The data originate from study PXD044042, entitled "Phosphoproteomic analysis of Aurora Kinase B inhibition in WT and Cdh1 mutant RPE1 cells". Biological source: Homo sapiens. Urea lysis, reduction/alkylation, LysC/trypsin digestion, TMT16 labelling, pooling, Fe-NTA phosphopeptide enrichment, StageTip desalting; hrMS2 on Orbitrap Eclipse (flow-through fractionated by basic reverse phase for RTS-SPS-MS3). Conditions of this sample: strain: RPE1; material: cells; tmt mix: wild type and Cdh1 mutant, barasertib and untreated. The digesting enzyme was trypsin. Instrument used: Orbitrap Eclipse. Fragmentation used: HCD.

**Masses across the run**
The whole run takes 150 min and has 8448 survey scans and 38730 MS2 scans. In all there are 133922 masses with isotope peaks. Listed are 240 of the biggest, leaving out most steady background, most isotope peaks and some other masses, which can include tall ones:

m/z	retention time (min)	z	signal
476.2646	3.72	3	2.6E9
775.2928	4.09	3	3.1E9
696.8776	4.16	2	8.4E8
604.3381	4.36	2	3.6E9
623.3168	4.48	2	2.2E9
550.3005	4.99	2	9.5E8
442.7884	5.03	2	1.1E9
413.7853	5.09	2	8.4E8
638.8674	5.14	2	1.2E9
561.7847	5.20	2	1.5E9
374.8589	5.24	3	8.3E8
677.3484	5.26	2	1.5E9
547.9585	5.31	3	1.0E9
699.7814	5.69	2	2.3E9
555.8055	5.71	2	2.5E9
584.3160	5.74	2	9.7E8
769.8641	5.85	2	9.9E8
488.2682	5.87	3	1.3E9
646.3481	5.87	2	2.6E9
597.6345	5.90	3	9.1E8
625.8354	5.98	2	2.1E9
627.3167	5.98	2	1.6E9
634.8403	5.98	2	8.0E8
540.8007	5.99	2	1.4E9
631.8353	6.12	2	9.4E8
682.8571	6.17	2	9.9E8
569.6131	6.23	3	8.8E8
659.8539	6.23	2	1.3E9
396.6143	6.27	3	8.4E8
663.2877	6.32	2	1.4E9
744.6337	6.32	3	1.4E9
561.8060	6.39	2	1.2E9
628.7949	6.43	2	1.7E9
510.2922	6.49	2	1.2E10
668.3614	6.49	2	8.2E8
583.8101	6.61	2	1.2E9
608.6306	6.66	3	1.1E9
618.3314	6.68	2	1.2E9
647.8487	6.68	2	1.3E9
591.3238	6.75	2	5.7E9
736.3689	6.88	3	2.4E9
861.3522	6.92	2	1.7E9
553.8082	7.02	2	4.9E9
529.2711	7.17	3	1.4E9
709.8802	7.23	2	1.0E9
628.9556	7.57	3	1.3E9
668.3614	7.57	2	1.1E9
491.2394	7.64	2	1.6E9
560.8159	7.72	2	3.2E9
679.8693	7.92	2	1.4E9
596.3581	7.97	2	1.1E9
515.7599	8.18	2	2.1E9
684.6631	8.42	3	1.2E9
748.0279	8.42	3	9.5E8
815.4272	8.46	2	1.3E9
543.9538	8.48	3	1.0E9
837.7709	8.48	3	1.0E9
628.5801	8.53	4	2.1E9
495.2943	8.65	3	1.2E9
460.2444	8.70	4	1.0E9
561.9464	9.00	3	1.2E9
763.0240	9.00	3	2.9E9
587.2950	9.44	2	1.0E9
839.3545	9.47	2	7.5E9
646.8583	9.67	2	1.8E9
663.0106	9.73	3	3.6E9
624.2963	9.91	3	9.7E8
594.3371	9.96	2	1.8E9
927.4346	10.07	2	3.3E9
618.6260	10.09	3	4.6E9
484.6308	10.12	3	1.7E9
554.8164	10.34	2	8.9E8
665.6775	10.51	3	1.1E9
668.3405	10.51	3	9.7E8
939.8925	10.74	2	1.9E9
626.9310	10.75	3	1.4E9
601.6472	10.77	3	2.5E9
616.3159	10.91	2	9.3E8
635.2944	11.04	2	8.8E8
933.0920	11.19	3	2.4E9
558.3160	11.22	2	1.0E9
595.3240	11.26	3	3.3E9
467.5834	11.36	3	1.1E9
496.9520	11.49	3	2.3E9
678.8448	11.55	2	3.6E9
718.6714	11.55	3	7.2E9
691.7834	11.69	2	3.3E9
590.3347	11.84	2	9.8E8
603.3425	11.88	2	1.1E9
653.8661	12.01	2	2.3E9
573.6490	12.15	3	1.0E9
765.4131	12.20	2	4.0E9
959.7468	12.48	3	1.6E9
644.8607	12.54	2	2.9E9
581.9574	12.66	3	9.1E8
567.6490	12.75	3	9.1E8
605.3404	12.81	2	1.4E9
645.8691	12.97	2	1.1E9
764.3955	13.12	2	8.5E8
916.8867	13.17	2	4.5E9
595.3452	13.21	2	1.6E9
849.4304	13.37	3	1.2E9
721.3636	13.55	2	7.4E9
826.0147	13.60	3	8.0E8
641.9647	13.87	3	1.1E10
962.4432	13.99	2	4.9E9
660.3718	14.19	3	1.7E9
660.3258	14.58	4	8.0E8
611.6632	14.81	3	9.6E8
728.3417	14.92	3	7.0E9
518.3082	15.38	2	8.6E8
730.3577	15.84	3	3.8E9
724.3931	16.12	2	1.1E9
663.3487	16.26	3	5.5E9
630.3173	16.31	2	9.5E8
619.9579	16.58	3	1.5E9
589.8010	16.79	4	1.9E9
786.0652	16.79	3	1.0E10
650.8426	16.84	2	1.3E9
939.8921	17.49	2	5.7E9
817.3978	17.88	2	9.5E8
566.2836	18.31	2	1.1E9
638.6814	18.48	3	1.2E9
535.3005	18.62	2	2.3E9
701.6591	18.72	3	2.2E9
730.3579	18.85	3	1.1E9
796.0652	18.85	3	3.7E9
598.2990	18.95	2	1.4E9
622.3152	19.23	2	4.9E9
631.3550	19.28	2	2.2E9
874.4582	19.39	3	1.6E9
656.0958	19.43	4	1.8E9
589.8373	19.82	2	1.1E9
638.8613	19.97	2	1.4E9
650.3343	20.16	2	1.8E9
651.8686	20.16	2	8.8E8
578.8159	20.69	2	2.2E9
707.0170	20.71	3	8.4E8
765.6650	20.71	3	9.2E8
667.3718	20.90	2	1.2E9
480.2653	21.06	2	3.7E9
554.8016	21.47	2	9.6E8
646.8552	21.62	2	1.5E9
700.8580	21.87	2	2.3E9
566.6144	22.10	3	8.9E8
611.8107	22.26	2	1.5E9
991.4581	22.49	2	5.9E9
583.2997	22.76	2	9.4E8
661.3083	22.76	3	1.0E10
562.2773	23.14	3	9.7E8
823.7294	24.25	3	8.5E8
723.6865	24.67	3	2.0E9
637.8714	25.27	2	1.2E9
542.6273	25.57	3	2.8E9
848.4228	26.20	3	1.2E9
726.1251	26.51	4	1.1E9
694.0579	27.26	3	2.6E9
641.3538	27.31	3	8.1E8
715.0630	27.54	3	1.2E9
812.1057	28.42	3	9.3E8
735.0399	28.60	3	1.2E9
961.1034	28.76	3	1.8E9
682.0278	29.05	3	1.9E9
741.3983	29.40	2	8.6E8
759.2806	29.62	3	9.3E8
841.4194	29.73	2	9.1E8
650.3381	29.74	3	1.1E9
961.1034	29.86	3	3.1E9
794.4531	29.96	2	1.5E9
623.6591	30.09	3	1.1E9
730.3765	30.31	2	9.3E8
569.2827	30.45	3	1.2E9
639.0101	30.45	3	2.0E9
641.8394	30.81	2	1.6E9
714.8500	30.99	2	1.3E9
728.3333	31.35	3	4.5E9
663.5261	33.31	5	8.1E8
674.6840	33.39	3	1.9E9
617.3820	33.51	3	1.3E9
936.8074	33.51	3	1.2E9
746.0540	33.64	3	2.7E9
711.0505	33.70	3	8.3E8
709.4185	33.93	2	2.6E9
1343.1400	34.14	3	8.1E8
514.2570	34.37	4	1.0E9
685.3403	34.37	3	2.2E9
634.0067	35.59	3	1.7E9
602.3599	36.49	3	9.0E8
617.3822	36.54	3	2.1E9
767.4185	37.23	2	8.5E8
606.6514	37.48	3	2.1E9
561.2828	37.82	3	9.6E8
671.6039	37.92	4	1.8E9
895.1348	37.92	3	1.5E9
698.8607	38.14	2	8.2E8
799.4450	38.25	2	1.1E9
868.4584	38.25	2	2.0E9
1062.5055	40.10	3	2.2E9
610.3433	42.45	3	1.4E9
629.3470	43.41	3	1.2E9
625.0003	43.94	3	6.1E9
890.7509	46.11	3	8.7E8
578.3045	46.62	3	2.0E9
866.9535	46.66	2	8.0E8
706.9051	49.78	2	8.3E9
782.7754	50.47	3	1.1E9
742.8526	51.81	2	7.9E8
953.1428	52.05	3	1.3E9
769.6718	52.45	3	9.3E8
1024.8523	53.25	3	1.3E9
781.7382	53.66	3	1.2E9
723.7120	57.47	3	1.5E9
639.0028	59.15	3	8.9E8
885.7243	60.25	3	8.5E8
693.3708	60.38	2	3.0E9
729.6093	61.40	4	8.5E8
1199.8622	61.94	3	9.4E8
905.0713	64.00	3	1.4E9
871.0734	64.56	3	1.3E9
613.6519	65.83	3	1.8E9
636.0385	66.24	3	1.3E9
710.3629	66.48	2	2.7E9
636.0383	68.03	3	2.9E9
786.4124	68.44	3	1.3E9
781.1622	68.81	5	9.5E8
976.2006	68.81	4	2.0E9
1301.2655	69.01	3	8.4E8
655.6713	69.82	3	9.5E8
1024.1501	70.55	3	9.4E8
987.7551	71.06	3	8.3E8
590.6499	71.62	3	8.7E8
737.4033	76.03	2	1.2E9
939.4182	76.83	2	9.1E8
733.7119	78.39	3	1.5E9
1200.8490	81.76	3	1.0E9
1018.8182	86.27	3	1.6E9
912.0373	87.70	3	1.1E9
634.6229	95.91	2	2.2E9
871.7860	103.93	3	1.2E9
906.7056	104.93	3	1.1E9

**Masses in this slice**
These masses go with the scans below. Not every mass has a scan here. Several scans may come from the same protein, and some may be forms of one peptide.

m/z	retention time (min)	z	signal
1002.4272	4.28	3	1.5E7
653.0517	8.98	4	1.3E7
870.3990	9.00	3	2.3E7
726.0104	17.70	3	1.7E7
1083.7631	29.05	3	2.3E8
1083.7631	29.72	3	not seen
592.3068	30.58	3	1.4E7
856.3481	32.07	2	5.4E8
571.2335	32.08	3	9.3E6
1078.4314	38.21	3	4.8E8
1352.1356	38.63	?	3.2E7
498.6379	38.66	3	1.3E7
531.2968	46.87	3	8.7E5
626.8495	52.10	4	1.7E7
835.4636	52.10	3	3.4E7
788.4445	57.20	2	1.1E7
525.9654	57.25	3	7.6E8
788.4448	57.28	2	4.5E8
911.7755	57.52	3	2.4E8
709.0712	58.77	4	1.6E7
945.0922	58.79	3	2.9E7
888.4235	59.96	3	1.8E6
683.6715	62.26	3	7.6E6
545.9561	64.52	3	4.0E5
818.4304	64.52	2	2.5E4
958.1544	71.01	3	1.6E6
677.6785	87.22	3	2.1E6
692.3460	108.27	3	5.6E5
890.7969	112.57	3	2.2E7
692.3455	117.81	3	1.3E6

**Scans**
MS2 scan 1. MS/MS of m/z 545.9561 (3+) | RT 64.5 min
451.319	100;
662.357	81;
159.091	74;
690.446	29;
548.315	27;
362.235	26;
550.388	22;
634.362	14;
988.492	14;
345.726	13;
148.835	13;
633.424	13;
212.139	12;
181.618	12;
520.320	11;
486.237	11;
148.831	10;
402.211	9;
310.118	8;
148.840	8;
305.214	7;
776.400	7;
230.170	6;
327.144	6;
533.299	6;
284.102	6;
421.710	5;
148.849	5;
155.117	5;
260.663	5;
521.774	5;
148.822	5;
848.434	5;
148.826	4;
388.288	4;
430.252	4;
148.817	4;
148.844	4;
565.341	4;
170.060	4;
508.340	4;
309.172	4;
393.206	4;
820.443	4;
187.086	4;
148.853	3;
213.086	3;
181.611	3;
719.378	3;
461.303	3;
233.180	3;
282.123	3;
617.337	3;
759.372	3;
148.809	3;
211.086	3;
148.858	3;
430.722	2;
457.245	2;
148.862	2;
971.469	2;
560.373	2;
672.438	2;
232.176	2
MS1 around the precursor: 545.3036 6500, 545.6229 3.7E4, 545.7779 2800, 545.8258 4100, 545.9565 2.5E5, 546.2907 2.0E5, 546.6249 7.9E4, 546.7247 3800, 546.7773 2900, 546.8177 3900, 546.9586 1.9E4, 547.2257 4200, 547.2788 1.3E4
Peak labels:
451.319,y1 +K(+304.21)
550.388,y2 +V
362.235,b1 +(+304.21)-G
548.315,b2 +W
662.357,b3 +N
848.434,b4 +W
633.424,y3-H3PO4
690.446,y4-H3PO4
345.726,y4-H3PO4²⁺
988.492,b6-H3PO4
520.320,a2
634.362,a3
820.443,a4
159.091,imm(W)
305.214,cleaved tag
Hits:
#1 (+304.21)-GWNWGT(+79.97)VK(+304.21)	confident
Source protein: FACT complex subunit SSRP1 (SSRP1, Q08945)

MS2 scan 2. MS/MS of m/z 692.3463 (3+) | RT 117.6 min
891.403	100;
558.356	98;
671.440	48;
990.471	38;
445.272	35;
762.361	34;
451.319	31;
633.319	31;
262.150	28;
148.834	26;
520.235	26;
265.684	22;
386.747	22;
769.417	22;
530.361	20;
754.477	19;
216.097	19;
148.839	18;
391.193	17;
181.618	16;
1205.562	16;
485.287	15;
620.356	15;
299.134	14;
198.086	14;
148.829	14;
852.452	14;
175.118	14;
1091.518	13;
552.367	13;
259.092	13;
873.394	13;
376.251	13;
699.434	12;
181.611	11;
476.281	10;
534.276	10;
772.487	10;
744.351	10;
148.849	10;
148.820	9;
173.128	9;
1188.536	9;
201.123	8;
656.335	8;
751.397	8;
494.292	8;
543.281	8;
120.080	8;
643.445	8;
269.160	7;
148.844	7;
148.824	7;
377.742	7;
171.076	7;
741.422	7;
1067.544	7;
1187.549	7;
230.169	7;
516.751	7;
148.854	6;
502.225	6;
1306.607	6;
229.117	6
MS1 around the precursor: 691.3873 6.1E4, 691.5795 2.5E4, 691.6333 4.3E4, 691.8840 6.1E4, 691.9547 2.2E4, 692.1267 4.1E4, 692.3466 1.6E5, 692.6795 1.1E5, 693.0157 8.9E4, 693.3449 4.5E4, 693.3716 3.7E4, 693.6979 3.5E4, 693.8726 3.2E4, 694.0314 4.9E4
Peak labels:
175.118,y1 +R
262.150,y2 +S
391.193,y3 +E
520.235,y4 +E
633.319,y5 +L
762.361,y6 +E
891.403,y7 +E
990.471,y8 +V
1091.518,y9 +T
1205.562,y10 +N
1306.607,y11 +T
376.251,b1 +(+304.21)-A
656.335,b3 +S(+79.97)I
769.417,b4 +L
502.225,y4-H2O
744.351,y6-H2O
873.394,y7-H2O
1187.549,y10-H2O
1188.536,y10-NH3
445.272,b2-H3PO4
558.356,b3-H3PO4
671.440,b4-H3PO4
772.487,b5-H3PO4
852.452,b5-H2O
1067.544,b7-H2O
741.422,a4
173.128,internal-TV-CO
198.086,internal-TN-H2O
201.123,internal-TV
216.097,internal-TN
229.117,internal-VE
259.092,internal-EE
Hits:
#1 (+304.21)-AS(+79.97)ILTNTVEELEESR	confident
Source protein: Sodium channel protein type 1 subunit alpha (SCN1A, P35498) (or a close relative)

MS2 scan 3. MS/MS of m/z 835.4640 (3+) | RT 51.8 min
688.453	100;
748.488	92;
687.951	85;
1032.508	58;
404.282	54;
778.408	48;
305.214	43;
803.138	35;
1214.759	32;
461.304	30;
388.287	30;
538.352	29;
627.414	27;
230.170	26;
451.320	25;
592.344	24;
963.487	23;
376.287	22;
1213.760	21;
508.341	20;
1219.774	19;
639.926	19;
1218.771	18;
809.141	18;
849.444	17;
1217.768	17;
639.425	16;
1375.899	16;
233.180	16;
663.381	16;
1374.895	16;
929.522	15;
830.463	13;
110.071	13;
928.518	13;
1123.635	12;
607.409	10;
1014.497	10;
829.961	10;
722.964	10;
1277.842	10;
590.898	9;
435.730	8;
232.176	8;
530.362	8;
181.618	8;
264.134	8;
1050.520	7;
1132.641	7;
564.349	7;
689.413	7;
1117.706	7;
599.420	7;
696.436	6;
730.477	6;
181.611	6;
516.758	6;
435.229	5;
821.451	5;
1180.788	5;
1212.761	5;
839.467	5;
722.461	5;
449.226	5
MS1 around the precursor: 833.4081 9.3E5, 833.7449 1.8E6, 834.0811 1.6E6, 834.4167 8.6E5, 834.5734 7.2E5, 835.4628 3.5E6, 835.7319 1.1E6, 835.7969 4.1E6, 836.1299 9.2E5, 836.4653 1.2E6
Peak labels:
451.320,y1 +K(+304.21)
538.352,y2 +S
748.488,y4 +PL
1180.788,y5 +K(+304.21)
590.898,y5²⁺
1277.842,y6 +P
639.425,y6²⁺
1374.895,y7 +P
687.951,y7²⁺
404.282,b1 +(+304.21)-V
461.304,b2 +G
592.344,b3 +M
663.381,b4 +A
778.408,b5 +D
849.444,b6 +A
963.487,b7 +N
730.477,y4-H2O
722.461,y8-H3PO4²⁺
1032.508,b8-H3PO4
829.961,b11-H3PO4²⁺
376.287,a1
564.349,a3
821.451,a6
530.362,internal-PK(+304.21)
627.414,internal-PPK(+304.21)
305.214,cleaved tag
639.926,y6²⁺+i
688.453,y7²⁺+i
830.463,b11-H3PO4²⁺+i
1375.899,y7+i
Hits:
#1 (+304.21)-VGMADANS(+79.97)PPK(+304.21)PLSK(+304.21)	confident
Source protein: DNA (cytosine-5)-methyltransferase 1 (DNMT1, P26358)

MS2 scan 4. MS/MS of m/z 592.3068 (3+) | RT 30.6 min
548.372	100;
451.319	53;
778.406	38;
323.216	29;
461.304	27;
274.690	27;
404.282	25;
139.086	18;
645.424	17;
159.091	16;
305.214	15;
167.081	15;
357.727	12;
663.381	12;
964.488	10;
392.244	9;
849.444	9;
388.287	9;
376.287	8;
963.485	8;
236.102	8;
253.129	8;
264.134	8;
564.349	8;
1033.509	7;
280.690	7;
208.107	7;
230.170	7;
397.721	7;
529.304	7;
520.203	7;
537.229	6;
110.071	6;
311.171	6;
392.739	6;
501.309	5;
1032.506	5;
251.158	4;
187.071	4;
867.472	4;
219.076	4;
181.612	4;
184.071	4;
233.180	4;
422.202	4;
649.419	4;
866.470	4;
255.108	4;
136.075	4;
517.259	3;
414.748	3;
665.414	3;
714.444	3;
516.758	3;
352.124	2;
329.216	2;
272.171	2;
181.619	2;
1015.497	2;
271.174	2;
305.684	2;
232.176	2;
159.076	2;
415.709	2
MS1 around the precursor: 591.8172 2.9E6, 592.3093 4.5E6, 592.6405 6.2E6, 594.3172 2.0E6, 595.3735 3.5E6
Compared with scan 3, this peptide measures about 729.47 Da lighter. Shared peaks include that scan's b1, b2, b4, b5, b6, b7 and y1. Moved by the same mass, divided by the ion's charge: scan 3's y6 to 548.372 (y2 here), y6²⁺ to 274.690 (y2²⁺ here), y7 to 645.424 (y3 here), y7²⁺ to 323.216 (y3²⁺ here).
Peak labels:
451.319,y1 +K(+304.21)
548.372,y2 +P
274.690,y2²⁺
645.424,y3 +P
323.216,y3²⁺
404.282,b1 +(+304.21)-V
461.304,b2 +G
663.381,b4 +MA
778.406,b5 +D
849.444,b6 +A
963.485,b7 +N
714.444,y4-H3PO4
357.727,y4-H3PO4²⁺
414.748,y5-H3PO4²⁺
1032.506,b8-H3PO4
376.287,a1
564.349,a3
159.076,internal-AD-CO
187.071,internal-AD
305.214,cleaved tag
964.488,b7+i
Hits:
#1 (+304.21)-VGMADANS(+79.97)PPK(+304.21)	confident
Source protein: DNA (cytosine-5)-methyltransferase 1 (DNMT1, P26358)

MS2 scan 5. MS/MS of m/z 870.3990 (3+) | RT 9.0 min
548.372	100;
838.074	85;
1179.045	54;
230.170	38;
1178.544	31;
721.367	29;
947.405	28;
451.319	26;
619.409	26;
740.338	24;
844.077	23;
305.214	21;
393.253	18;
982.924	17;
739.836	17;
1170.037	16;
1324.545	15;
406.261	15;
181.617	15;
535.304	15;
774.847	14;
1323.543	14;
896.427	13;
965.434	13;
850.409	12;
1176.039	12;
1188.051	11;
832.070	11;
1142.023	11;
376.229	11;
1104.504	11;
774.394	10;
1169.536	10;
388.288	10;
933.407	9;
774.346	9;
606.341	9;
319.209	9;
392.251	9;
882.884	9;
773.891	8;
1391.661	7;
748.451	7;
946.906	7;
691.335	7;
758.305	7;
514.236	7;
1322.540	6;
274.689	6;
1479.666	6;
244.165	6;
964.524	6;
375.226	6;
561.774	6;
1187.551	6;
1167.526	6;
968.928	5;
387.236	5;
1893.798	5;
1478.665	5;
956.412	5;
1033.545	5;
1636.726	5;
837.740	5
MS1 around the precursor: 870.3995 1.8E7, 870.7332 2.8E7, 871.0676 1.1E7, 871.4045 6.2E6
Peak labels:
451.319,y1 +K(+304.21)
548.372,y2 +P
274.689,y2²⁺
619.409,y3 +A
748.451,y4 +E
964.524,y6 +SE
406.261,b1 +(+304.21)-T
535.304,b2 +E
606.341,b3 +A
721.367,b4 +D
850.409,b5 +E
965.434,b6 +D
1478.665,b11
739.836,b11²⁺
1033.545,y7-H3PO4
773.891,y12-H3PO4²⁺
1104.504,b7-NH3
774.346,b12-H3PO4²⁺
946.906,b15-H3PO4²⁺
837.740,precursor-H3PO4³⁺
305.214,cleaved tag
740.338,b11²⁺+i
774.394,y12-H3PO4²⁺+i
774.847,b12-H3PO4²⁺+i
1479.666,b11+i
Hits:
#1 (+304.21)-TEADEDRGQGDS(+79.97)SEEAPK(+304.21)	confident
Source protein: Sushi domain-containing protein 5 (SUSD5, O60279)

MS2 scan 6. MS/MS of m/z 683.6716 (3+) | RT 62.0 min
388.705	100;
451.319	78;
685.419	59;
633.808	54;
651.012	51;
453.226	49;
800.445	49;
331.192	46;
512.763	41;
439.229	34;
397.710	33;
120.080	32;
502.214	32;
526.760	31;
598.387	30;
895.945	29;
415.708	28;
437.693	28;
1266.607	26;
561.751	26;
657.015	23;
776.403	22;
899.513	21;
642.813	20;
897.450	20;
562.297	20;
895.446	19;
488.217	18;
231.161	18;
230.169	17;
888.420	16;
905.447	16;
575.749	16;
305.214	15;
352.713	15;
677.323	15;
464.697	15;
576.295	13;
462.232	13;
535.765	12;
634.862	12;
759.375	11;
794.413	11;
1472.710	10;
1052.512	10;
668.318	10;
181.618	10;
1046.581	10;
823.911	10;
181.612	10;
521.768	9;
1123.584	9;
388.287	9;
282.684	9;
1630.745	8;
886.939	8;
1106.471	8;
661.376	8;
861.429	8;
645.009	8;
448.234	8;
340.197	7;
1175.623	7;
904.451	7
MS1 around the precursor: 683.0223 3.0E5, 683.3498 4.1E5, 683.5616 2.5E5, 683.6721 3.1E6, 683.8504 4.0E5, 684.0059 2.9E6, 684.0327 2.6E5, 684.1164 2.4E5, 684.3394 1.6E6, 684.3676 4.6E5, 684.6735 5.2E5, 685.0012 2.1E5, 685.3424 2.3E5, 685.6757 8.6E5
Peak labels:
451.319,y1 +K(+304.21)
598.387,y2 +F
685.419,y3 +S
800.445,y4 +D
899.513,y5 +V
1046.581,y6 +F
1175.623,y7 +E
231.161,b1²⁺ +(+304.21)-R
437.693,b4²⁺ +MS(+79.97)D
502.214,b5²⁺ +E
575.749,b6²⁺ +F
661.376,b3-H3PO4
331.192,b3-H3PO4²⁺
776.403,b4-H3PO4
388.705,b4-H3PO4²⁺
905.447,b5-H3PO4
453.226,b5-H3PO4²⁺
1052.512,b6-H3PO4
526.760,b6-H3PO4²⁺
576.295,b7-H3PO4²⁺
1266.607,b8-H3PO4
633.808,b8-H3PO4²⁺
677.323,b9-H3PO4²⁺
651.012,precursor-H3PO4³⁺
120.080,imm(F)
305.214,cleaved tag
Hits:
#1 (+304.21)-RMS(+79.97)DEFVDSFK(+304.21)	confident
Source protein: Bcl2-associated agonist of cell death (BAD, Q92934)

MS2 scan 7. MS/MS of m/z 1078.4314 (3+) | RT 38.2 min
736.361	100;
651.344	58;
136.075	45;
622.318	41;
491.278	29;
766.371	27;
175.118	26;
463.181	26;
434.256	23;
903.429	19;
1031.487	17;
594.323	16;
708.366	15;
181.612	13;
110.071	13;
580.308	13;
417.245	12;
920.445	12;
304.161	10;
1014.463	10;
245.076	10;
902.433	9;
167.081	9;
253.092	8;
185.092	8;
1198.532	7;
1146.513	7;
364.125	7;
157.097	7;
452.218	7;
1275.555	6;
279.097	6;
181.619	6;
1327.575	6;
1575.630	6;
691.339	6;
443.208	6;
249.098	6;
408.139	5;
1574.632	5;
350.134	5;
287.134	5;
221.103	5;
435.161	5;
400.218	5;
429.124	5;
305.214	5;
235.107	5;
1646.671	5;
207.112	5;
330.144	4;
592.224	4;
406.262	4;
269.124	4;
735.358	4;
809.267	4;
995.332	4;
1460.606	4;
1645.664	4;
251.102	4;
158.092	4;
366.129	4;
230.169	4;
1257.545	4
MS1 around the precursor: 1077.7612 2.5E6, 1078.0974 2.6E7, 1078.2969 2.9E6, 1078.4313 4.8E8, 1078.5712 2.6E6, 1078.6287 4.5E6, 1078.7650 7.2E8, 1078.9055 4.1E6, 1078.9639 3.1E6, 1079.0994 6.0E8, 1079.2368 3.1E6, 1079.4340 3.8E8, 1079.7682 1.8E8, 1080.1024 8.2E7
Peak labels:
175.118,y1 +R
304.161,y2 +E
417.245,y3 +L
580.308,y4 +Y
651.344,y5 +A
766.371,y6 +D
903.429,y7 +H
452.218,y7²⁺
1031.487,y8 +Q
1146.513,y9 +D
1275.555,y10 +E
434.256,b1 +(+304.21)-E
491.278,b2 +G
622.318,b3 +M
736.361,b4 +N
920.445,b6 +PS
1198.532,b8 +YD
1327.575,b9 +E
158.092,y1-NH3
287.134,y2-NH3
400.218,y3-NH3
1014.463,y8-NH3
1257.545,y10-H2O
1574.632,y13-H3PO4
1645.664,y14-H3PO4
902.433,b6-H2O
406.262,a1
594.323,a3
708.366,a4
157.097,internal-PS-CO
167.081,internal-PS-H2O
185.092,internal-PS
207.112,internal-YA-CO
235.107,internal-YA
245.076,internal-DE
251.102,internal-SY
253.092,internal-HD
279.097,internal-YD
350.134,internal-YAD
366.129,internal-SYD
408.139,internal-YDE
463.181,internal-PSYD
592.224,internal-PSYDE
110.071,imm(H)
136.075,imm(Y)
305.214,cleaved tag
1575.630,y13-H3PO4+i
1646.671,y14-H3PO4+i
Hits:
#1 (+304.21)-EGMNPSYDEYADS(+79.97)DEDQHDAYLER	fairly confident
#2 (+304.21)-EGMNPSYDEY(+79.97)ADSDEDQHDAYLER	doubtful
Localization is not certain.
Source protein: FACT complex subunit SSRP1 (SSRP1, Q08945)

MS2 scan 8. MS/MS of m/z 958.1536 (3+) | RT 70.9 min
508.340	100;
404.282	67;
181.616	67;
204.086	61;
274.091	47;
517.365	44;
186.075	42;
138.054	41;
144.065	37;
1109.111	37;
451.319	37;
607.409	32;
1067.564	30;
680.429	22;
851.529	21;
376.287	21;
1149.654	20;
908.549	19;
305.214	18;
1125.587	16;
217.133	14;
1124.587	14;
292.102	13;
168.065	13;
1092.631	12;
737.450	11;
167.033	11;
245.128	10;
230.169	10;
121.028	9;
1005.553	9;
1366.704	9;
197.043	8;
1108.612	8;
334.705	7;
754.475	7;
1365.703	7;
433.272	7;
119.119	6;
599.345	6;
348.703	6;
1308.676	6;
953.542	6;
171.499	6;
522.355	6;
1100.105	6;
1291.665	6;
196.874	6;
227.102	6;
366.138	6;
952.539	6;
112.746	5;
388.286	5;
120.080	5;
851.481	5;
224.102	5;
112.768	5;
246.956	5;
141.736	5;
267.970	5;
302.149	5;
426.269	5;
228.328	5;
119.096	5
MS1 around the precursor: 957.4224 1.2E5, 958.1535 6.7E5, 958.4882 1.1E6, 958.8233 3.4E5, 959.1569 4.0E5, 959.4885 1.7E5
Peak labels:
451.319,y1 +K(+304.21)
508.340,y2 +G
607.409,y3 +V
754.475,y4 +F
851.529,y5 +P
426.269,y5²⁺
908.549,y6 +G
1092.631,y8 +PS
1149.654,y9 +G
404.282,b1 +(+304.21)-V
517.365,b2 +I
680.429,b3 +Y
737.450,b4 +G
952.539,b6 +NT
1067.564,b7 +D
1124.587,b8 +G
1308.676,b10 +PS
1365.703,b11 +G
376.287,a1
138.054,oxonium HexNAc fragment
144.065,oxonium HexNAc fragment
168.065,oxonium HexNAc-2H2O
186.075,oxonium HexNAc-H2O
204.086,oxonium HexNAc
274.091,oxonium NeuAc-H2O
292.102,oxonium NeuAc
366.138,oxonium HexHexNAc
1108.612,Y0²⁺
217.133,internal-PF-CO
245.128,internal-PF
302.149,internal-GPF
120.080,imm(F)
305.214,cleaved tag
953.542,b6+i
1125.587,b8+i
1366.704,b11+i
Hits:
#1 (+304.21)-VIYGNTDGPSGPFVGK(+304.21) and O-linked sugar of composition HexNAc1Hex1NeuAc1 (+656.228 Da), position not fixed by the fragments	fairly confident
Source protein: Sushi domain-containing protein 5 (SUSD5, O60279)

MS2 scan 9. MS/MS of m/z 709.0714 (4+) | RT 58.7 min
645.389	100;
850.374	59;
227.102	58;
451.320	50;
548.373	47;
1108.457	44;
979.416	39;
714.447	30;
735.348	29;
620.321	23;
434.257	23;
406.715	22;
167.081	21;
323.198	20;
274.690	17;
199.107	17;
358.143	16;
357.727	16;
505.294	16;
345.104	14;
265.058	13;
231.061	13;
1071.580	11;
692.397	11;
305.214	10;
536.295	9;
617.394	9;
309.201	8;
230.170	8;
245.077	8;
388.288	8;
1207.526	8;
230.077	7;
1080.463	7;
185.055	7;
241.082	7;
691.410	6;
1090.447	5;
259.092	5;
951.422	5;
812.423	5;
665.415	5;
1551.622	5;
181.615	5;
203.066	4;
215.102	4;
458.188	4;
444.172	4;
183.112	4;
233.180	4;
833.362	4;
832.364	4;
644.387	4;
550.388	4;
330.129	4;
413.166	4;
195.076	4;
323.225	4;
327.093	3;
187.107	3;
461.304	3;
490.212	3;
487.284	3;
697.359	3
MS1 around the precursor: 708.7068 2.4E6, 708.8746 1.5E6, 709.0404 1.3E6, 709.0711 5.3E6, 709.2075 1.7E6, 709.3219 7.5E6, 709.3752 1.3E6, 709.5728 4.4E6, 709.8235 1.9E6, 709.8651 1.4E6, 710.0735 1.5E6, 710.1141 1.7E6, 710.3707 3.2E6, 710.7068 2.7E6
Peak labels:
451.320,y1 +K(+304.21)
548.373,y2 +P
274.690,y2²⁺
812.423,y4 +PS(+79.97)
406.715,y4²⁺
434.257,b1 +(+304.21)-E
505.294,b2 +A
620.321,b3 +D
735.348,b4 +D
850.374,b5 +D
979.416,b6 +E
1108.457,b7 +E
1207.526,b8 +V
1551.622,b11 +DDN
617.394,y3-H3PO4
697.359,y3-H2O
309.201,y3-H3PO4²⁺
714.447,y4-H3PO4
357.727,y4-H3PO4²⁺
1071.580,y7-H3PO4
536.295,y7-H3PO4²⁺
487.284,b2-H2O
832.364,b5-H2O
1090.447,b7-H2O
951.422,a6
1080.463,a7
187.107,internal-VD-CO
199.107,internal-PE-CO
203.066,internal-DD-CO
215.102,internal-VD
227.102,internal-PE
230.077,internal-DN
231.061,internal-DD
241.082,internal-EE-H2O
245.077,internal-DE
259.092,internal-EE
265.058,internal-PS(+79.97)
330.129,internal-VDD
345.104,internal-DDN
358.143,internal-PEM
444.172,internal-VDDN
458.188,internal-DDNI
305.214,cleaved tag
833.362,b5-H2O+i
Hits:
#1 (+304.21)-EADDDEEVDDNIPEMPS(+79.97)PK(+304.21)	confident
Source protein: DNA (cytosine-5)-methyltransferase 1 (DNMT1, P26358)

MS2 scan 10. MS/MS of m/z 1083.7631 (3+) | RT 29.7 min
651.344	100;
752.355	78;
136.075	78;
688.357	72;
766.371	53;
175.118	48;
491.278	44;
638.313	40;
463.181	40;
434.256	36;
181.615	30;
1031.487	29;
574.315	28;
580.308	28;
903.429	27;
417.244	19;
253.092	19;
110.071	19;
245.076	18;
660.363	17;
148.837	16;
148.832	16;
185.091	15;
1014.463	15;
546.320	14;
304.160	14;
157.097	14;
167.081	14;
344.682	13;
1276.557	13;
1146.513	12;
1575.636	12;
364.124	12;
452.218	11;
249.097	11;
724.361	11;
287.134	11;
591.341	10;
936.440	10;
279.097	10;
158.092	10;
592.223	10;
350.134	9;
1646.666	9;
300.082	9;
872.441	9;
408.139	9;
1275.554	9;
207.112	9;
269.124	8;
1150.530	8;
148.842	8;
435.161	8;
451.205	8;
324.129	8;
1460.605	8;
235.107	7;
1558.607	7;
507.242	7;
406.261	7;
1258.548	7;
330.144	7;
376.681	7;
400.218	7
Peak labels:
175.118,y1 +R
304.160,y2 +E
417.244,y3 +L
580.308,y4 +Y
651.344,y5 +A
766.371,y6 +D
903.429,y7 +H
452.218,y7²⁺
1031.487,y8 +Q
1146.513,y9 +D
1275.554,y10 +E
434.256,b1 +(+304.21)-E
491.278,b2 +G
638.313,b3 +M(+15.99)
752.355,b4 +N
936.440,b6 +PS
158.092,y1-NH3
287.134,y2-NH3
400.218,y3-NH3
1014.463,y8-NH3
507.242,y8-H2O²⁺
1646.666,y14-NH3
574.315,b3-CH4SO
688.357,b4-CH4SO
872.441,b6-CH4SO
406.261,a1
724.361,a4
157.097,internal-PS-CO
167.081,internal-PS-H2O
185.091,internal-PS
207.112,internal-YA-CO
235.107,internal-YA
245.076,internal-DE
253.092,internal-HD
324.129,internal-HDA
350.134,internal-YAD
408.139,internal-DEY
110.071,imm(H)
136.075,imm(Y)
1276.557,y10+i
Hits:
#1 (+304.21)-EGM(+15.99)NPSY(+79.97)DEYADSDEDQHDAYLER	tentative
#2 (+304.21)-EGM(+15.99)NPSYDEY(+79.97)ADSDEDQHDAYLER	doubtful
#3 (+304.21)-EGM(+15.99)NPSYDEYADS(+79.97)DEDQHDAYLER	doubtful
#4 (+304.21)-EGM(+15.99)NPS(+79.97)YDEYADSDEDQHDAYLER	doubtful
Localization is not certain.
Source protein: FACT complex subunit SSRP1 (SSRP1, Q08945)

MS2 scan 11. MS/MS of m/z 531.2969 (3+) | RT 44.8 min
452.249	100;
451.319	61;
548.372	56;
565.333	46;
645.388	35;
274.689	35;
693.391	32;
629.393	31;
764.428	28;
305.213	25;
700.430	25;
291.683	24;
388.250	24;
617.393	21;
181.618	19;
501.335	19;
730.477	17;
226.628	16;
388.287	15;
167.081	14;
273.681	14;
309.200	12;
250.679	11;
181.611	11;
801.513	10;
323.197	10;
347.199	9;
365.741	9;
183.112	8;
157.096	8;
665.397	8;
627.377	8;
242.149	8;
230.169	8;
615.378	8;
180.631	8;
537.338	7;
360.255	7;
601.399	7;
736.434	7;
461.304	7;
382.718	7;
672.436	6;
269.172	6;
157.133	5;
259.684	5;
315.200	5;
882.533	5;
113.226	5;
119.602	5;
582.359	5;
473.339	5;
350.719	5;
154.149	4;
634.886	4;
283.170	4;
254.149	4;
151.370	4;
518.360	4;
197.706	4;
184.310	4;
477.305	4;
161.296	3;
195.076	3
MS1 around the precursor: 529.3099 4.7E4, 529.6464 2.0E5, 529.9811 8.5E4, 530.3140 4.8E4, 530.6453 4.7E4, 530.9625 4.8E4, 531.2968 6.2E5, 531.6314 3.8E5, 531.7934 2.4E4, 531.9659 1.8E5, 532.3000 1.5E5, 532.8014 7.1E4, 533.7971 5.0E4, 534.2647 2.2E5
Peak labels:
451.319,y1 +K(+304.21)
548.372,y2 +P
274.689,y2²⁺
452.249,b1 +(+304.21)-M(+15.99)
565.333,b2 +L
693.391,b3 +Q
764.428,b4 +A
617.393,y3-H3PO4
309.200,y3-H3PO4²⁺
730.477,y4-H3PO4
365.741,y4-H3PO4²⁺
801.513,y5-H3PO4
501.335,b2-CH4SO
629.393,b3-CH4SO
700.430,b4-CH4SO
537.338,a2
665.397,a3
736.434,a4
242.149,internal-LQ
305.213,cleaved tag
Hits:
#1 (+304.21)-M(+15.99)LQAIS(+79.97)PK(+304.21)	fairly confident
#2 (+304.21)-M(+15.99)LQALS(+79.97)PK(+304.21)	doubtful
I/L variants: identical fragment masses.
Source protein: Choline-phosphate cytidylyltransferase A (PCYT1A, P49585) (or a close relative)

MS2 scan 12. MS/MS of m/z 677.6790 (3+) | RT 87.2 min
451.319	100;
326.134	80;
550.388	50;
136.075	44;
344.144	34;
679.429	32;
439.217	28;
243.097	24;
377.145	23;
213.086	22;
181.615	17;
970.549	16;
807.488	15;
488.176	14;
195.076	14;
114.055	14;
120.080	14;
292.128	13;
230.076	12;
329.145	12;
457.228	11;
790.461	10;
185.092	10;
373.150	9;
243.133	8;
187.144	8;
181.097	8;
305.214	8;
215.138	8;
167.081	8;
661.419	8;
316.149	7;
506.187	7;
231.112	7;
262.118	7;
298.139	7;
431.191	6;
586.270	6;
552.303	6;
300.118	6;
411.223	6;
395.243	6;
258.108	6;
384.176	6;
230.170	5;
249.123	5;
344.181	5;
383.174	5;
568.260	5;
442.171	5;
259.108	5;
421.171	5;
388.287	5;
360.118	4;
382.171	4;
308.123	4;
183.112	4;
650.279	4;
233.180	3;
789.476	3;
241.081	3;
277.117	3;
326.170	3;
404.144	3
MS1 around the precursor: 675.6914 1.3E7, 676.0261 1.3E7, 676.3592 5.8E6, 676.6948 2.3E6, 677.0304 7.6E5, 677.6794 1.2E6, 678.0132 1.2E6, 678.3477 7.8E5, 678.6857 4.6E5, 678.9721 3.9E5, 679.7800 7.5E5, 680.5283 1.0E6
Peak labels:
451.319,y1 +K(+304.21)
550.388,y2 +V
679.429,y3 +E
807.488,y4 +Q
970.549,y5 +Y
114.055,b1 +(+42.01)-A
243.097,b2 +E
344.144,b3 +T
457.228,b4 +L
586.270,b5 +E
661.419,y3-H2O
789.476,y4-H2O
790.461,y4-NH3
395.243,y4-H2O²⁺
326.134,b3-H2O
439.217,b4-H2O
568.260,b5-H2O
316.149,a3
187.144,internal-TL-CO
215.138,internal-TL
230.076,internal-ND
243.133,internal-LE
249.123,internal-EF-CO
258.108,internal-QE
259.108,internal-EF-H2O
262.118,internal-FN
277.117,internal-EF
292.128,internal-YQ
326.170,internal-ETL-H2O
329.145,internal-NDV
344.181,internal-ETL
377.145,internal-FND
421.171,internal-YQE
506.187,internal-EFND
120.080,imm(F)
136.075,imm(Y)
305.214,cleaved tag
Hits:
#1 (+42.01)-AETLEFNDVYQEVK(+304.21)	confident
Source protein: FACT complex subunit SSRP1 (SSRP1, Q08945)

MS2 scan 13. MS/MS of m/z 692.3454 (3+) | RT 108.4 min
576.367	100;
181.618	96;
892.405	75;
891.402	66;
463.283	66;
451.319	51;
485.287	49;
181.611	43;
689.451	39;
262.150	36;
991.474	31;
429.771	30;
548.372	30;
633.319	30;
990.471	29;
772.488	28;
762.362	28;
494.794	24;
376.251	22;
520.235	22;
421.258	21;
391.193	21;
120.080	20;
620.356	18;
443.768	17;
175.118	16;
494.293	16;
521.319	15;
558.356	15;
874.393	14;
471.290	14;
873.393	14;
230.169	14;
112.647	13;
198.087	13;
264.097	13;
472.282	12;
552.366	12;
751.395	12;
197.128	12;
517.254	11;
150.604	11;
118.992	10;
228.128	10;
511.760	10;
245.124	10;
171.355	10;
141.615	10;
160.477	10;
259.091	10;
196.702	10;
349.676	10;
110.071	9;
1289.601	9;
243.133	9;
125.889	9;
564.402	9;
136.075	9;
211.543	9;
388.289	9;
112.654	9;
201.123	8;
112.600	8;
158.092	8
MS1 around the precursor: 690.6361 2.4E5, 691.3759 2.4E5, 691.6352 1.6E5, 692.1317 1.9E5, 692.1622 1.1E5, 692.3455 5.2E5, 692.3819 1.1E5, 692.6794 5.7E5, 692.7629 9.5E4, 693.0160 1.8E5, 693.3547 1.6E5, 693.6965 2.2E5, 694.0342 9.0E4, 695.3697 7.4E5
Same precursor as scan 2, but 9 min earlier. A modification may sit on another residue here, which would move the fragments between the two sites. Shared peaks include that scan's y1, y2, y3, y4, y5, y6, y7 and y8.
Peak labels:
175.118,y1 +R
262.150,y2 +S
391.193,y3 +E
520.235,y4 +E
633.319,y5 +L
762.362,y6 +E
891.402,y7 +E
990.471,y8 +V
376.251,b1 +(+304.21)-A
463.283,b2 +S
576.367,b3 +I
689.451,b4 +L
158.092,y1-NH3
245.124,y2-NH3
873.393,y7-H2O
558.356,b3-H2O
772.488,b5-H3PO4
548.372,a3
201.123,internal-SI
243.133,internal-EL
259.091,internal-EE
874.393,y7-H2O+i
892.405,y7+i
991.474,y8+i
Hits:
#1 (+304.21)-ASILT(+79.97)NTVEELEESR	fairly confident
#2 (+304.21)-ASILTNT(+79.97)VEELEESR	doubtful
Localization is not certain.
Source protein: Sodium channel protein type 1 subunit alpha (SCN1A, P35498) (or a close relative)

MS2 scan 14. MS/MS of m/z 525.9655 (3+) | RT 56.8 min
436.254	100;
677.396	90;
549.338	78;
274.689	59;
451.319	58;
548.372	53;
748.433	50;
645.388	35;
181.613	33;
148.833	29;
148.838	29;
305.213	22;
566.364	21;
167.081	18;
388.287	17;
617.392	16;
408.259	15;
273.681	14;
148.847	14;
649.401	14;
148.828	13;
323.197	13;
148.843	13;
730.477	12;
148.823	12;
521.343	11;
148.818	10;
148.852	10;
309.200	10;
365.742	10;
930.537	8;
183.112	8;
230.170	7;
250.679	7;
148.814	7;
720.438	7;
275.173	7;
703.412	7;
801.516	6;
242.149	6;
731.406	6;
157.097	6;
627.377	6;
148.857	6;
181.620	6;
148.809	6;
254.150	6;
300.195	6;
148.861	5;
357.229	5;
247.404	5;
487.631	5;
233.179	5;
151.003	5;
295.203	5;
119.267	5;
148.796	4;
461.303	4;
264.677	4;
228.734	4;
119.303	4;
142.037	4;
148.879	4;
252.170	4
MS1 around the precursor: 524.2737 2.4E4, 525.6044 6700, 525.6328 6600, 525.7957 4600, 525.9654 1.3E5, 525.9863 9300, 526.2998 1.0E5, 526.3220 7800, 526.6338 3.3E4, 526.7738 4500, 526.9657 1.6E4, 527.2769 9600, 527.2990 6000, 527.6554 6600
Relative to scan 11, the neutral mass is about 15.99 Da lighter. Recurring here: that scan's y1, y2 and y2²⁺. Moved by the same mass: scan 11's b1 to 436.254, b2 to 549.338, b3 to 677.396, b4 to 748.433.
Peak labels:
451.319,y1 +K(+304.21)
548.372,y2 +P
274.689,y2²⁺
436.254,b1 +(+304.21)-M
549.338,b2 +L
677.396,b3 +Q
748.433,b4 +A
617.392,y3-H3PO4
309.200,y3-H3PO4²⁺
730.477,y4-H3PO4
365.742,y4-H3PO4²⁺
801.516,y5-H3PO4
731.406,b4-NH3
930.537,b6-H3PO4
408.259,a1
521.343,a2
649.401,a3
720.438,a4
242.149,internal-LQ
305.213,cleaved tag
Hits:
#1 (+304.21)-MLQAIS(+79.97)PK(+304.21)	fairly confident
#2 (+304.21)-MLQALS(+79.97)PK(+304.21)	doubtful
I/L variants: identical fragment masses.
Source protein: Choline-phosphate cytidylyltransferase A (PCYT1A, P49585) (or a close relative)

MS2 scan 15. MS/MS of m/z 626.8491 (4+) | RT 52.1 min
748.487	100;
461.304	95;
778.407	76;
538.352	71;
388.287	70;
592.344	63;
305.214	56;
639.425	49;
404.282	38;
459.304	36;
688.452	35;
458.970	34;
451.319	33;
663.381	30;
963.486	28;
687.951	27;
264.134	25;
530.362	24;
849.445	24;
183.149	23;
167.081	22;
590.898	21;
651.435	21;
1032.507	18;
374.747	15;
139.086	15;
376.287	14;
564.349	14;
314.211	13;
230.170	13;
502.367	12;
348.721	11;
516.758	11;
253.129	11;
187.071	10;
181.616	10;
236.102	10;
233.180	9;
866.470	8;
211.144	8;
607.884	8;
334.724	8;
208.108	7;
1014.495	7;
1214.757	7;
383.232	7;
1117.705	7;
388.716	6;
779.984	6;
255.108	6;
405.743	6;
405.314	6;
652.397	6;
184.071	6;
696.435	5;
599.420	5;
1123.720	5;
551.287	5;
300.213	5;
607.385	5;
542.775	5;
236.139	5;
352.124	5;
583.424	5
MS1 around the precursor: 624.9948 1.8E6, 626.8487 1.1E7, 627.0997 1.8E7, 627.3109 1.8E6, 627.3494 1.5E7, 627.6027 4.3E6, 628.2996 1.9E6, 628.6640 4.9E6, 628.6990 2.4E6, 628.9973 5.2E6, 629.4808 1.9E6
Same neutral mass as scan 3, at another charge and at about the same time. The peaks in common include that scan's b6, b7, y1, y2, y4, y5²⁺, y6²⁺ and y7²⁺.
Peak labels:
451.319,y1 +K(+304.21)
538.352,y2 +S
651.435,y3 +L
748.487,y4 +P
374.747,y4²⁺
590.898,y5²⁺ +K(+304.21)
639.425,y6²⁺ +P
687.951,y7²⁺ +P
458.970,y7³⁺
404.282,b1 +(+304.21)-V
461.304,b2 +G
592.344,b3 +M
663.381,b4 +A
778.407,b5 +D
849.445,b6 +A
963.486,b7 +N
1032.507,b8-H3PO4
376.287,a1
564.349,a3
183.149,internal-PL-CO
187.071,internal-AD
211.144,internal-PL
502.367,internal-PK(+304.21)-CO
530.362,internal-PK(+304.21)
305.214,cleaved tag
459.304,y7³⁺+i
688.452,y7²⁺+i
Hits:
#1 (+304.21)-VGMADANS(+79.97)PPK(+304.21)PLSK(+304.21)	confident
Source protein: DNA (cytosine-5)-methyltransferase 1 (DNMT1, P26358)

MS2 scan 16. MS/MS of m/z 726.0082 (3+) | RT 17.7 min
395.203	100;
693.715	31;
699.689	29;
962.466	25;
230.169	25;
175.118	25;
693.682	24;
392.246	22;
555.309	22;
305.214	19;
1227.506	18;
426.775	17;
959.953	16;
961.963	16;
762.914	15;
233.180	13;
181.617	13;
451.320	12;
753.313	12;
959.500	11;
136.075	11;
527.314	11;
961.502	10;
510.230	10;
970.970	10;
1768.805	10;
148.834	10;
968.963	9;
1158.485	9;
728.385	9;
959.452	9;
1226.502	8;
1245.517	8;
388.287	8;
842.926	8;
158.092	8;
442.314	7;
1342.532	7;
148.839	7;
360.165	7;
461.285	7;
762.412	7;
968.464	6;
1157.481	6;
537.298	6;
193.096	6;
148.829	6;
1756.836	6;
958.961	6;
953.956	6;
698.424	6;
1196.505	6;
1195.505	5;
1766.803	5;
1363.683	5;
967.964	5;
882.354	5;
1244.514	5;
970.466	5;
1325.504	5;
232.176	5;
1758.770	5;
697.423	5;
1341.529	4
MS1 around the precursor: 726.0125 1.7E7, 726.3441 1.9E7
Peak labels:
175.118,y1 +R
395.203,y3 +GY
510.230,y4 +D
753.313,y6 +NE
882.354,y7 +E
1157.481,y9 +FQ
426.775,b2²⁺ +(+304.21)-K(+304.21)D
158.092,y1-NH3
1226.502,y10-H3PO4
1341.529,y11-H3PO4
461.285,b3-H3PO4²⁺
136.075,imm(Y)
305.214,cleaved tag
1342.532,y11-H3PO4+i
Hits:
#1 (+304.21)-K(+304.21)DS(+79.97)FQENEDGYR	confident
Source protein: Terminal uridylyltransferase 7 (TUT7, Q5VYS8)

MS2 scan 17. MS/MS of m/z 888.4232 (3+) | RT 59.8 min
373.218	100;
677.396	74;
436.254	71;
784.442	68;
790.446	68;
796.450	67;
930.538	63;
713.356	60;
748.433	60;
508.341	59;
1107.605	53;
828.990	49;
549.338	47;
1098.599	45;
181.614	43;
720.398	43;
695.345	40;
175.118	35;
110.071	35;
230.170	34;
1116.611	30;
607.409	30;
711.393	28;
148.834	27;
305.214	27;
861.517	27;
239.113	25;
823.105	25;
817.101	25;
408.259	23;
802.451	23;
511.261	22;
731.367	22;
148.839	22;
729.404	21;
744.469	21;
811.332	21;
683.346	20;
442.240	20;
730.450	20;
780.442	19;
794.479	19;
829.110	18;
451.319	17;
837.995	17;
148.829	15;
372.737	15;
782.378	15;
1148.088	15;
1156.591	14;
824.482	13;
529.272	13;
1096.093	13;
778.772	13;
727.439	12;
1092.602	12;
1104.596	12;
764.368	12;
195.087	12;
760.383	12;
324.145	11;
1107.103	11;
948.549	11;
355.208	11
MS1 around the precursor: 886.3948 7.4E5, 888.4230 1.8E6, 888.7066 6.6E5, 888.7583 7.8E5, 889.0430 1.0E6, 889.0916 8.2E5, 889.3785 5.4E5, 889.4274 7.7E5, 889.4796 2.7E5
Compared with scan 14, the neutral mass is about 1087.37 Da heavier. Recurring here: scan 14's b1, b2, b3 and b4.
Peak labels:
175.118,y1 +R
373.218,y3 +PT
811.332,y7
436.254,b1 +(+304.21)-M
549.338,b2 +L
677.396,b3 +Q
748.433,b4 +A
861.517,b5 +I
355.208,y3-H2O
442.240,y4-H3PO4
529.272,y5-H3PO4
713.356,y7-H3PO4
930.538,b6-H3PO4
730.450,b8-H3PO4²⁺
794.479,b9-H3PO4²⁺
408.259,a1
305.214,cleaved tag
Hits:
#1 (+304.21)-MLQAIS(+79.97)PK(+304.21)QS(+79.97)PSSS(+79.97)PTR	fairly confident
Source protein: Choline-phosphate cytidylyltransferase A (PCYT1A, P49585)

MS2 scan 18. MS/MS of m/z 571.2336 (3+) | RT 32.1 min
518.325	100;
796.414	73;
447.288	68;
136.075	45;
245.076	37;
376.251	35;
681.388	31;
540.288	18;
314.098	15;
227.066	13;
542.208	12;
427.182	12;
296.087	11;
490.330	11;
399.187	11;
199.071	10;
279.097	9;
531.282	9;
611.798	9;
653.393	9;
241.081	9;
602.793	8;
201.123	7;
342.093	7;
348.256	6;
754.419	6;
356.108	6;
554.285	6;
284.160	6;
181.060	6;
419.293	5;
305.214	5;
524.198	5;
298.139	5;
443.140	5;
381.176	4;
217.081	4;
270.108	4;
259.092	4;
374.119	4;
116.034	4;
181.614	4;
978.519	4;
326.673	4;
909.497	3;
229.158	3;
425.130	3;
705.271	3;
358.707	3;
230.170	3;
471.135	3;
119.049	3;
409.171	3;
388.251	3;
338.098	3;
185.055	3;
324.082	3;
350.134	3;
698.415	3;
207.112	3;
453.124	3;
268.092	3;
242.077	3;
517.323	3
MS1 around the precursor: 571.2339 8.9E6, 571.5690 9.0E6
Peak labels:
376.251,b1 +(+304.21)-A
447.288,b2 +A
518.325,b3 +A
681.388,b4 +Y
796.414,b5 +D
909.497,b6 +I
116.034,y1-H2O
245.076,y2-H2O
374.119,y3-H2O
978.519,b7-H3PO4
348.256,a1
419.293,a2
490.330,a3
653.393,a4
241.081,internal-EE-H2O
259.092,internal-EE
279.097,internal-YD
350.134,internal-AYD
136.075,imm(Y)
305.214,cleaved tag
Hits:
#1 (+304.21)-AAAYDIS(+79.97)EDEED	confident
Source protein: Choline-phosphate cytidylyltransferase A (PCYT1A, P49585)

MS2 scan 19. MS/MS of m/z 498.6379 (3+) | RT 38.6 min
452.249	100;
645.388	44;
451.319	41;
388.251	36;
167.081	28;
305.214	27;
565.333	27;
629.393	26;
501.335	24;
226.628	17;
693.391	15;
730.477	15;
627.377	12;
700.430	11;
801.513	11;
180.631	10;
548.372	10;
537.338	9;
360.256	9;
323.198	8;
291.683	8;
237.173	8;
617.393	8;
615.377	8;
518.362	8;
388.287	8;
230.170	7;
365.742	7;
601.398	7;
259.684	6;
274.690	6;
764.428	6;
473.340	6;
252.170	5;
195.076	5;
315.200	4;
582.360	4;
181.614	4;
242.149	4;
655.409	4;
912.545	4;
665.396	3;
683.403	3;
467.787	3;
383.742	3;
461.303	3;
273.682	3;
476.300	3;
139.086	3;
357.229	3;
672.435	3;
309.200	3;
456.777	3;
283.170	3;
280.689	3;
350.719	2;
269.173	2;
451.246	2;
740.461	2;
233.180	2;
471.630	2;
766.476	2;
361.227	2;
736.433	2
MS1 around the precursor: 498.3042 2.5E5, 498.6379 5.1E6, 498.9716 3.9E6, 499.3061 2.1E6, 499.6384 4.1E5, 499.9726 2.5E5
Compared with scan 11, the neutral mass is about 97.98 Da lighter. Recurring here: scan 11's b1, b2, b3, b4, y1, y2 and y2²⁺.
Peak labels:
451.319,y1 +K(+304.21)
548.372,y2 +P
274.690,y2²⁺
617.393,y3 +S(-18.01)
309.200,y3²⁺
730.477,y4 +I
365.742,y4²⁺
801.513,y5 +A
452.249,b1 +(+304.21)-M(+15.99)
565.333,b2 +L
693.391,b3 +Q
764.428,b4 +A
357.229,y4-NH3²⁺
912.545,y6-NH3
456.777,y6-NH3²⁺
501.335,b2-CH4SO
629.393,b3-CH4SO
700.430,b4-CH4SO
537.338,a2
665.396,a3
736.433,a4
139.086,internal-S(-18.01)P-CO
167.081,internal-S(-18.01)P
242.149,internal-LQ
305.214,cleaved tag
Hits:
#1 (+304.21)-M(+15.99)LQAIS(-18.01)PK(+304.21)	leaning
#2 (+304.21)-M(+15.99)LQALS(-18.01)PK(+304.21)	doubtful
I/L variants: identical fragment masses.
Source protein: Choline-phosphate cytidylyltransferase A (PCYT1A, P49585) (or a close relative)

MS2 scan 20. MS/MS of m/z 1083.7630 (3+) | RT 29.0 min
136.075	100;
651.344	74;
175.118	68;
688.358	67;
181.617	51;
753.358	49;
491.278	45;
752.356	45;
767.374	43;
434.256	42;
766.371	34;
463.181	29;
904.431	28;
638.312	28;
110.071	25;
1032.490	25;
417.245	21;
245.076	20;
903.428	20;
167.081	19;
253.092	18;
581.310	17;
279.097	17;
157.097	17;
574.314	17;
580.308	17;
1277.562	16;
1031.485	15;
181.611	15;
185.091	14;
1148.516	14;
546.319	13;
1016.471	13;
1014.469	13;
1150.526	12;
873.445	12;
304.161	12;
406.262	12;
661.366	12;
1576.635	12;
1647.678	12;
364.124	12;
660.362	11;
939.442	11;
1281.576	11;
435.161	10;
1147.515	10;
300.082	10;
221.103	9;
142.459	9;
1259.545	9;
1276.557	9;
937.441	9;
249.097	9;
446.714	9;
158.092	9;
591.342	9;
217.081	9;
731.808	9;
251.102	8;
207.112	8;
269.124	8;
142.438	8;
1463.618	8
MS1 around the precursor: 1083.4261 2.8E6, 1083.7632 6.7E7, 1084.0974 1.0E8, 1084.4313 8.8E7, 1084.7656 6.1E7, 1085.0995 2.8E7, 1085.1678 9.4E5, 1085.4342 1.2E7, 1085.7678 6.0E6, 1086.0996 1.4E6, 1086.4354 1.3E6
Against scan 7, the neutral mass is about 15.99 Da heavier. Recurring here: scan 7's y1, y2, y3, y4, y5, y6, y7 and y8. Moved by the same mass: that scan's b3 to 638.312, b4 to 752.356.
Peak labels:
175.118,y1 +R
304.161,y2 +E
417.245,y3 +L
580.308,y4 +Y
651.344,y5 +A
766.371,y6 +D
903.428,y7 +H
1031.485,y8 +Q
434.256,b1 +(+304.21)-E
491.278,b2 +G
638.312,b3 +M(+15.99)
752.356,b4 +N
158.092,y1-NH3
1014.469,y8-NH3
574.314,b3-CH4SO
688.358,b4-CH4SO
406.262,a1
217.081,internal-DE-CO
245.076,internal-DE
251.102,internal-YD-CO
253.092,internal-HD
279.097,internal-YD
110.071,imm(H)
136.075,imm(Y)
Hits:
#1 (+304.21)-EGM(+15.99)NPS(+79.97)YDEYADSDEDQHDAYLER	tentative
#2 (+304.21)-EGM(+15.99)NPSY(+79.97)DEYADSDEDQHDAYLER	doubtful
#3 (+304.21)-EGM(+15.99)NPSYDEYADS(+79.97)DEDQHDAYLER	doubtful
#4 (+304.21)-EGM(+15.99)NPSYDEY(+79.97)ADSDEDQHDAYLER	doubtful
Localization is not certain.
Source protein: FACT complex subunit SSRP1 (SSRP1, Q08945)

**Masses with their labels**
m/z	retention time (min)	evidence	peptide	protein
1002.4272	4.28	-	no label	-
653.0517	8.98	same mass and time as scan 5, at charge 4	(+304.21)-TEADEDRGQGDS(+79.97)SEEAPK(+304.21)	SUSD5
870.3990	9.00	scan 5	(+304.21)-TEADEDRGQGDS(+79.97)SEEAPK(+304.21)	SUSD5
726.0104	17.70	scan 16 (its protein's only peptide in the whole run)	(+304.21)-K(+304.21)DS(+79.97)FQENEDGYR	TUT7 (rests on one peptide)
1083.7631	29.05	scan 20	(+304.21)-EGM(+15.99)NPS(+79.97)YDEYADSDEDQHDAYLER (site uncertain)	SSRP1
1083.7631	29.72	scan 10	(+304.21)-EGM(+15.99)NPSY(+79.97)DEYADSDEDQHDAYLER (site uncertain)	SSRP1
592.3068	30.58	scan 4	(+304.21)-VGMADANS(+79.97)PPK(+304.21)	DNMT1
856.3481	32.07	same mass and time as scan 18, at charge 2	(+304.21)-AAAYDIS(+79.97)EDEED	PCYT1A
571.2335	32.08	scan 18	(+304.21)-AAAYDIS(+79.97)EDEED	PCYT1A
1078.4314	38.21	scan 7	(+304.21)-EGMNPSYDEYADS(+79.97)DEDQHDAYLER (site uncertain)	SSRP1
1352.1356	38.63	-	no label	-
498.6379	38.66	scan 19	(+304.21)-M(+15.99)LQAIS(-18.01)PK(+304.21) (I or L uncertain)	PCYT1A (or a close relative)
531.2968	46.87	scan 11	(+304.21)-M(+15.99)LQAIS(+79.97)PK(+304.21)	PCYT1A (or a close relative)
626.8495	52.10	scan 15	(+304.21)-VGMADANS(+79.97)PPK(+304.21)PLSK(+304.21)	DNMT1
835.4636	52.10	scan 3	(+304.21)-VGMADANS(+79.97)PPK(+304.21)PLSK(+304.21)	DNMT1
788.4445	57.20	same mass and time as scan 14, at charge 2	(+304.21)-MLQAIS(+79.97)PK(+304.21)	PCYT1A (or a close relative)
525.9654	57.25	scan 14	(+304.21)-MLQAIS(+79.97)PK(+304.21)	PCYT1A (or a close relative)
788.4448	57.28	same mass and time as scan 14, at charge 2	(+304.21)-MLQAIS(+79.97)PK(+304.21)	PCYT1A (or a close relative)
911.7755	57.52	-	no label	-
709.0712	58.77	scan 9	(+304.21)-EADDDEEVDDNIPEMPS(+79.97)PK(+304.21)	DNMT1
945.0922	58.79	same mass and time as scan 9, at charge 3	(+304.21)-EADDDEEVDDNIPEMPS(+79.97)PK(+304.21)	DNMT1
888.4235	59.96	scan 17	(+304.21)-MLQAIS(+79.97)PK(+304.21)QS(+79.97)PSSS(+79.97)PTR	PCYT1A
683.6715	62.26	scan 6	(+304.21)-RMS(+79.97)DEFVDSFK(+304.21)	BAD
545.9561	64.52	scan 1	(+304.21)-GWNWGT(+79.97)VK(+304.21)	SSRP1
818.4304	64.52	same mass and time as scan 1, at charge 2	(+304.21)-GWNWGT(+79.97)VK(+304.21)	SSRP1
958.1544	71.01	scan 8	(+304.21)-VIYGNTDGPSGPFVGK(+304.21), carrying O-linked sugar of composition HexNAc1Hex1NeuAc1 (+656.228 Da) at an undetermined site	SUSD5
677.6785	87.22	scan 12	(+42.01)-AETLEFNDVYQEVK(+304.21)	SSRP1
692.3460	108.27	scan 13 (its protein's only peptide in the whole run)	(+304.21)-ASILT(+79.97)NTVEELEESR (site uncertain)	SCN1A (or a close relative) (rests on one peptide)
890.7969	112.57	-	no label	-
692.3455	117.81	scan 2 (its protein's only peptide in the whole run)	(+304.21)-AS(+79.97)ILTNTVEELEESR	SCN1A (or a close relative) (rests on one peptide)

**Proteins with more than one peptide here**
- Scans 1, 7, 10, 12 and 20: 3 peptides of FACT complex subunit SSRP1 (SSRP1, Q08945). These scans cover residues 2-15, 106-113 and 432-455 of its 709 residues.
- Scans 3, 4, 9 and 15: 3 peptides of DNA (cytosine-5)-methyltransferase 1 (DNMT1, P26358). These scans cover residues 120-134 and 698-716 of its 1616 residues.
- Scans 5 and 8: 2 peptides of Sushi domain-containing protein 5 (SUSD5, O60279). These scans cover residues 229-246 and 338-353 of its 629 residues.
- Scans 11, 14, 17, 18 and 19: 3 peptides of Choline-phosphate cytidylyltransferase A (PCYT1A, P49585). These scans cover residues 310-326 and 356-367 of its 367 residues. 1 of the peptides could also come from a close relative.